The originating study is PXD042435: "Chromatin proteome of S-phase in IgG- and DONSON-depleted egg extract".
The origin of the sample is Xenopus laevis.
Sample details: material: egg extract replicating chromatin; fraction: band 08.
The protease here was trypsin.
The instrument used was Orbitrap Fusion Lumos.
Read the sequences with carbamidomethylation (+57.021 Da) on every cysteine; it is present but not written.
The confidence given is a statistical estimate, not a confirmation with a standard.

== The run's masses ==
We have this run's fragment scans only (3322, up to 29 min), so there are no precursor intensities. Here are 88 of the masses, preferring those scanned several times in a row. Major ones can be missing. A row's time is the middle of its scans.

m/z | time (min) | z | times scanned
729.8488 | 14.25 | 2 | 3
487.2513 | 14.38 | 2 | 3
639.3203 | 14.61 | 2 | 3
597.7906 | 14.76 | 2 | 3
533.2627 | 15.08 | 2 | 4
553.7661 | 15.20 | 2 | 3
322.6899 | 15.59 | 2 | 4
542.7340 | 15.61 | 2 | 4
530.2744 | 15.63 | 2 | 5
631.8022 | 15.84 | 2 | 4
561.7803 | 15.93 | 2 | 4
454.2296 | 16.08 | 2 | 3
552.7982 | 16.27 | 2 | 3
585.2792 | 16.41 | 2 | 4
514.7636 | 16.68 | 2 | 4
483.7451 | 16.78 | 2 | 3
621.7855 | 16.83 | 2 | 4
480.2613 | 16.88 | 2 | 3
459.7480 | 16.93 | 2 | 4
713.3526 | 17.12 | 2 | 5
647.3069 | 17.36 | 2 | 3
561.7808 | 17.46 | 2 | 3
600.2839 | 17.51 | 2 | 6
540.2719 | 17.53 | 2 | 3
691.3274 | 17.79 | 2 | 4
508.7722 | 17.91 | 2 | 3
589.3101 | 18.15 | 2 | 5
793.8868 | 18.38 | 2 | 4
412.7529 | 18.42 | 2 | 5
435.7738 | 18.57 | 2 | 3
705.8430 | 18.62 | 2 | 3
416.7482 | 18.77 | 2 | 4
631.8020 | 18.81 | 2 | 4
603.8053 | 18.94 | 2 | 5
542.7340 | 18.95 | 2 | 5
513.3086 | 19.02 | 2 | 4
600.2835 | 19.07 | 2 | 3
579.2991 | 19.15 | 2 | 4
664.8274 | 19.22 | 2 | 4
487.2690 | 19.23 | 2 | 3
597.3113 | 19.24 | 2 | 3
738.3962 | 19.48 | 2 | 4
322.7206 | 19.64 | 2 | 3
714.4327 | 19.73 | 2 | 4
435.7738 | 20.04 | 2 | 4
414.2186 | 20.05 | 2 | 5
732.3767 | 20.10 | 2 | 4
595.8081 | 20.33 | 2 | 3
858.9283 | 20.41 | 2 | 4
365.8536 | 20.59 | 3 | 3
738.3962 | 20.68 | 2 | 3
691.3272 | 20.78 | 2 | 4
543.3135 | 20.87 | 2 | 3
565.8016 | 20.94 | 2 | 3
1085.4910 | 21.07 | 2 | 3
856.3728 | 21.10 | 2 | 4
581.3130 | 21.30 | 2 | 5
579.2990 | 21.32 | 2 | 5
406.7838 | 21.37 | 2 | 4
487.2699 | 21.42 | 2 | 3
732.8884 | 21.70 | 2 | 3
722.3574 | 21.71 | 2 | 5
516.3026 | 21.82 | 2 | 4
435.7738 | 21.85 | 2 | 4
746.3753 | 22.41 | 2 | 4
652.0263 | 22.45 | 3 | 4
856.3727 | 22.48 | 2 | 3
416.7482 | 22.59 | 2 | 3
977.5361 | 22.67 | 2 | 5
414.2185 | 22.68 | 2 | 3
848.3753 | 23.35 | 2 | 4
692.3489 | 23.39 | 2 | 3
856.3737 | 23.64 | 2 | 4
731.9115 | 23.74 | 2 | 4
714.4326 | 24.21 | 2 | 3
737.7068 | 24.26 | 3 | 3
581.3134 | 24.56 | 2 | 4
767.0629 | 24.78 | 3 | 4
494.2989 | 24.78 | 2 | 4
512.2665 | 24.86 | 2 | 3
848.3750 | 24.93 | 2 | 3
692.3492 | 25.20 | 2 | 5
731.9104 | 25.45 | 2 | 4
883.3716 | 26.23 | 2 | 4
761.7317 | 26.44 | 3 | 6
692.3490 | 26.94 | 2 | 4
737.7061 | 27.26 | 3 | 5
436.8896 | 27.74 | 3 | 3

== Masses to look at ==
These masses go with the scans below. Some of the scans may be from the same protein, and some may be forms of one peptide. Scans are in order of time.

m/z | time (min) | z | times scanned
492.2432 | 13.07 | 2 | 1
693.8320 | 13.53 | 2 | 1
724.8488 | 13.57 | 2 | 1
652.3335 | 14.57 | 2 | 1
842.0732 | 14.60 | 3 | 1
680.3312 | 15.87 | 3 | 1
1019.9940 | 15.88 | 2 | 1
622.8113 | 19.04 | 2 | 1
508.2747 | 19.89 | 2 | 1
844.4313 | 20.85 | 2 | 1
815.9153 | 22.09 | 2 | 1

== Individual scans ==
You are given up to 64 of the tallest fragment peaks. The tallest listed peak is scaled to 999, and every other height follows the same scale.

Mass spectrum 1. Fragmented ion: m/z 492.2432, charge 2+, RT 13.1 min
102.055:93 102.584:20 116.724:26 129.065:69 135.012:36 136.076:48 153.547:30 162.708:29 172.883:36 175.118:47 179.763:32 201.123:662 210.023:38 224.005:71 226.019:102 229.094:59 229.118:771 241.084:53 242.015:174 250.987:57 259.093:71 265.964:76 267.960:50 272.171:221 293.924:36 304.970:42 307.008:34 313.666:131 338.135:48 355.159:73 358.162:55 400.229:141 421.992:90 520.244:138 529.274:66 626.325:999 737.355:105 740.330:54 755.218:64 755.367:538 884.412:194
Assigned peaks: 175.118 is y1 +R | 272.171 is y2 +P | 400.229 is y3 +Q | 529.274 is y4 +E | 626.325 is y5 +P | 313.666 is y5^2+ | 755.367 is y6 +E | 884.412 is y7 +E | 229.118 is b2 +VE | 358.162 is b3 +E | 737.355 is y6-H2O | 201.123 is a2 | 259.093 is int(EE) | 355.159 is int(PEQ) | 102.055 is imm. E
Leading candidate: VEEPEQPR, 99%

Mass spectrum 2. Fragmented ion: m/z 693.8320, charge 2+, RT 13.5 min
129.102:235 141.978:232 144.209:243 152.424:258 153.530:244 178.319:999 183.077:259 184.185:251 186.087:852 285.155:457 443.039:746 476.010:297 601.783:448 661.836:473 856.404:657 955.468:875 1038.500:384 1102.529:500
Assigned peaks: 856.404 is y7 | 955.468 is y8 +V | 186.087 is b2 +AN | 285.155 is b3 +V | 129.102 is y1-H2O | 661.836 is precursor-CH4SO^2+
Leading candidate: ANVM(ox)VYDDSTKK, 90%

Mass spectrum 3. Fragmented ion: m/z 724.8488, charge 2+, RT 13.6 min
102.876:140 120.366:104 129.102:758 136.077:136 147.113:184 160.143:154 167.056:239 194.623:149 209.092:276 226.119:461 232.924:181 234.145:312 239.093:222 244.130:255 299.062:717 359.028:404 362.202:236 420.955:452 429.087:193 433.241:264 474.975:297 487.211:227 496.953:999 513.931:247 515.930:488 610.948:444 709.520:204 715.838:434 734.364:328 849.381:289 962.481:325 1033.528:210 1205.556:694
Assigned peaks: 147.113 is y1 +K | 234.145 is y2 +S | 362.202 is y3 +Q | 433.241 is y4 +A | 734.364 is y7 +ETA | 849.381 is y8 +D | 962.481 is y9 +L | 1033.528 is y10 +A | 1205.556 is y12 +GD | 244.130 is b2 +DK | 487.211 is b5 +GDA | 129.102 is y1-H2O | 226.119 is b2-H2O | 715.838 is precursor-H2O^2+
Leading candidate: DKGDALDETAAQSK, 99%

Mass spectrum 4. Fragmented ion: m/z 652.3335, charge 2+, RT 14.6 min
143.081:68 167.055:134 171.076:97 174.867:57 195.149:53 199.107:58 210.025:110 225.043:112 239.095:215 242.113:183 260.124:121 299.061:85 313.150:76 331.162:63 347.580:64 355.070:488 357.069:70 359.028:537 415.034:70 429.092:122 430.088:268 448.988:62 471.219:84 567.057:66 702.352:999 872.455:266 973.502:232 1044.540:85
Assigned peaks: 702.352 is y6 | 872.455 is y8 +GL | 973.502 is y9 +T | 1044.540 is y10 +A | 260.124 is b3 +STA | 331.162 is b4 +A | 171.076 is b2-H2O | 242.113 is b3-H2O | 313.150 is b4-H2O | 471.219 is b6-H2O | 143.081 is int(AA)
Leading candidate: STAATGLPSTQNR, 90%

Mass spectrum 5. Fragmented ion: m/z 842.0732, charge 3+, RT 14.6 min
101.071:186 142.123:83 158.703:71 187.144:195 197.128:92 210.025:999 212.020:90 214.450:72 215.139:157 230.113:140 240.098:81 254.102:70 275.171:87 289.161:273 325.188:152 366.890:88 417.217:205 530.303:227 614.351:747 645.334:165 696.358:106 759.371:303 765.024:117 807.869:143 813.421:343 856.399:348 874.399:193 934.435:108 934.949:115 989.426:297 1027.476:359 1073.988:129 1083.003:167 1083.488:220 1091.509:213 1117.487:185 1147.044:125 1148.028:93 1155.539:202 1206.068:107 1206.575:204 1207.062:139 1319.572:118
Assigned peaks: 289.161 is y3 +GGR | 417.217 is y4 +Q | 530.303 is y5 +I | 645.334 is y6 +D | 759.371 is y7 +N | 874.399 is y8 +D | 989.426 is y9 +D | 1117.487 is y10 +Q | 1319.572 is y12 +TT | 807.869 is y15^2+ +PPT | 856.399 is y16^2+ +P | 934.435 is y17^2+ +R | 1027.476 is y19^2+ +GE | 1091.509 is y20^2+ +Q | 1155.539 is y21^2+ +Q | 1206.068 is y22^2+ +T | 215.139 is b2 +IT | 813.421 is b7 | 1147.044 is b21^2+ | 1083.003 is y20-NH3^2+ | 197.128 is b2-H2O | 325.188 is b3-H2O | 187.144 is a2 | 230.113 is int(TQ) | 101.071 is imm. Q | 1206.575 is y22^2+ isotope
Leading candidate: ITQQGERPPPTTTQDDNDIQGGR, 99%

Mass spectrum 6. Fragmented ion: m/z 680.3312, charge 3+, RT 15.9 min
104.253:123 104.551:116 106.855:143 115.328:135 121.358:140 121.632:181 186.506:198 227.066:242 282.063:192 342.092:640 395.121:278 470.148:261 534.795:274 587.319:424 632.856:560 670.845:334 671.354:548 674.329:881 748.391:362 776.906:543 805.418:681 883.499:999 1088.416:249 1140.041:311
Assigned peaks: 587.319 is y5 | 883.499 is y8 +PAK | 534.795 is y11^2+ +GGA | 632.856 is y13^2+ +PV | 748.391 is y16^2+ +GSS | 776.906 is y17^2+ +G | 805.418 is y18^2+ +G | 227.066 is b2-NH3 | 342.092 is b3-NH3 | 470.148 is b5-NH3 | 674.329 is precursor-H2O^3+
Leading candidate: QDDAGGGSSPVGGAPAKPDISR, 90%

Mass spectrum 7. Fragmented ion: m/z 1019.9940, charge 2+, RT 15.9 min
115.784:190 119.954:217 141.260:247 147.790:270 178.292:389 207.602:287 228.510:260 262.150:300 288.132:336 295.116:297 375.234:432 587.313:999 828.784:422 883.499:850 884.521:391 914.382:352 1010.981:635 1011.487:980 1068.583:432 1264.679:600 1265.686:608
Assigned peaks: 262.150 is y2 +SR | 375.234 is y3 +I | 587.313 is y5 +PD | 883.499 is y8 +PAK | 1068.583 is y11 +GGA | 1010.981 is precursor-H2O^2+ | 1011.487 is precursor-NH3^2+
Leading candidate: QDDAGGGSSPVGGAPAKPDISR, 90%

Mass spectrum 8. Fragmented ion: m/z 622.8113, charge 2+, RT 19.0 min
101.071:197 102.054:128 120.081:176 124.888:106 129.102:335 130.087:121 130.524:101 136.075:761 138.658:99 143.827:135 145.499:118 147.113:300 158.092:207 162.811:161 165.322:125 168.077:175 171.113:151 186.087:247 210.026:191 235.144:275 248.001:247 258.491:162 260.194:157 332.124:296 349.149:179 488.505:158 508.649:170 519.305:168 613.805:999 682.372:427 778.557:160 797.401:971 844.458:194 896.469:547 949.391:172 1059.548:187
Assigned peaks: 147.113 is y1 +K | 260.194 is y2 +L | 519.305 is y5 +SAT | 682.372 is y6 +Y | 797.401 is y7 +D | 896.469 is y8 +V | 1059.548 is y9 +Y | 186.087 is b2 +QG | 349.149 is b3 +Y | 129.102 is y1-H2O | 130.087 is y1-NH3 | 168.077 is b2-H2O | 332.124 is b3-NH3 | 101.071 is a1 | 158.092 is a2 | 613.805 is precursor-H2O^2+ | 136.075 is imm. Y
Leading candidate: QGYVDYSATLK, 99%

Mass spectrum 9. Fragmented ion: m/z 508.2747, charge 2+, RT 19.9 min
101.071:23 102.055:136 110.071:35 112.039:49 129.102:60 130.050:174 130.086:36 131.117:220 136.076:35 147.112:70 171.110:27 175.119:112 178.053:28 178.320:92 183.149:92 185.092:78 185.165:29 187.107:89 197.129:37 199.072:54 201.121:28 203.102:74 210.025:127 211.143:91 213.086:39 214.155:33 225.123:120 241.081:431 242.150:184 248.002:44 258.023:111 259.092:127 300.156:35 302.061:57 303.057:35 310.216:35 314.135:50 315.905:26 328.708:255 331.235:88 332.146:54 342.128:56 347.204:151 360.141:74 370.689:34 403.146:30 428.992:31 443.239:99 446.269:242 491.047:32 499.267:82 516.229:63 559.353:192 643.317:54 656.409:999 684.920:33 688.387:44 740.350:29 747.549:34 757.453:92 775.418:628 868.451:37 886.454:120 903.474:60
Assigned peaks: 175.119 is y1 +R | 347.204 is y3 +TA | 446.269 is y4 +V | 559.353 is y5 +L | 656.409 is y6 +P | 328.708 is y6^2+ | 757.453 is y7 +T | 130.050 is b1 +(ac)-S | 259.092 is b2 +E | 360.141 is b3 +T | 241.081 is b2-H2O | 342.128 is b3-H2O | 102.055 is a1 | 332.146 is a3 | 499.267 is precursor-H2O^2+ | 183.149 is int(PL-CO) | 201.121 is int(VT) | 211.143 is int(PL)
Leading candidate: (ac)-SETPLVTAR, 99%

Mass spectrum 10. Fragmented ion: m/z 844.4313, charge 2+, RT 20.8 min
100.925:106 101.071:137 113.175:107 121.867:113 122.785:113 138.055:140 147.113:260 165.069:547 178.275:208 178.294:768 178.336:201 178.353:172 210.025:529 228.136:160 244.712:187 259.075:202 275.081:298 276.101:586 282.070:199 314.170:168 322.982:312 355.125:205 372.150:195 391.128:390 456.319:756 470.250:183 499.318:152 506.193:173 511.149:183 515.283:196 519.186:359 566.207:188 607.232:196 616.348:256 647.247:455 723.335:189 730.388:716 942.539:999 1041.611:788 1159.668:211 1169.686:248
Assigned peaks: 147.113 is y1 +K | 456.319 is y4 +PLV | 616.348 is y5 +C | 730.388 is y6 +N | 942.539 is y8 +VI | 1041.611 is y9 +V | 276.101 is b2 +M(ox)Q | 391.128 is b3 +D | 519.186 is b4 +Q | 647.247 is b5 +Q | 259.075 is b2-NH3 | 228.136 is int(QV) | 275.081 is int(NC) | 372.150 is int(QDQ) | 101.071 is imm. Q
Leading candidate: M(ox)QDQQVVINCPLVK, 99%

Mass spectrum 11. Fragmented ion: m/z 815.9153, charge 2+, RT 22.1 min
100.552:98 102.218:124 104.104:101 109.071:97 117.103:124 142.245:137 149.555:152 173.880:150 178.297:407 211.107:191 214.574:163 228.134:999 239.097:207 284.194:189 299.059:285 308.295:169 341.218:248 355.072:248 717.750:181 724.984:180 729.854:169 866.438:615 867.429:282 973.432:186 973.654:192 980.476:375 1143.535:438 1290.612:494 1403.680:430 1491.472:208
Assigned peaks: 866.438 is y7 | 980.476 is y8 +N | 1143.535 is y9 +Y | 1290.612 is y10 +F | 228.134 is b2 +VQ | 341.218 is b3 +I | 211.107 is b2-NH3
Leading candidate: VQIFYNPTTQTYR, 90%

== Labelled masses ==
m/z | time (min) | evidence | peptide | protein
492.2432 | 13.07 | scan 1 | VEEPEQPR | vasp.L
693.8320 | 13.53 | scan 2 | ANVM(ox)VYDDSTKK | vasp.L
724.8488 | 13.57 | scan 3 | DKGDALDETAAQSK | H/ACA ribonucleoprotein complex subunit DKC1 (A0A974C672)
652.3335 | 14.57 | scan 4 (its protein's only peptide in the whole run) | STAATGLPSTQNR | nup42 (rests on one peptide)
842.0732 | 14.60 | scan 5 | ITQQGERPPPTTTQDDNDIQGGR | vasp.L
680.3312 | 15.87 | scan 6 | QDDAGGGSSPVGGAPAKPDISR | vasp.L
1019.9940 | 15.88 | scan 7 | QDDAGGGSSPVGGAPAKPDISR | vasp.L
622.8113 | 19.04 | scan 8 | QGYVDYSATLK | H/ACA ribonucleoprotein complex subunit DKC1 (A0A974C672)
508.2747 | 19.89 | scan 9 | (ac)-SETPLVTAR | vasp.L
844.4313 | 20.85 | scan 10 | M(ox)QDQQVVINCPLVK | vasp.L
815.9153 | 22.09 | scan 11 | VQIFYNPTTQTYR | vasp.L

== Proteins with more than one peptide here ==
- Scans 1, 2, 5, 6, 7, 9, 10 and 11: 7 peptides of Vasodilator-stimulated phosphoprotein (vasp.L, Q6GQB0). These scans cover residues 2-22, 36-48, 54-67, 127-134, 238-259 and 289-311 of its 386 residues.
- Scans 3 and 8: 2 peptides of H/ACA ribonucleoprotein complex subunit DKC1 (XELAEV_18038552mg, A0A974C672). These scans cover residues 427-437 and 490-503 of its 558 residues.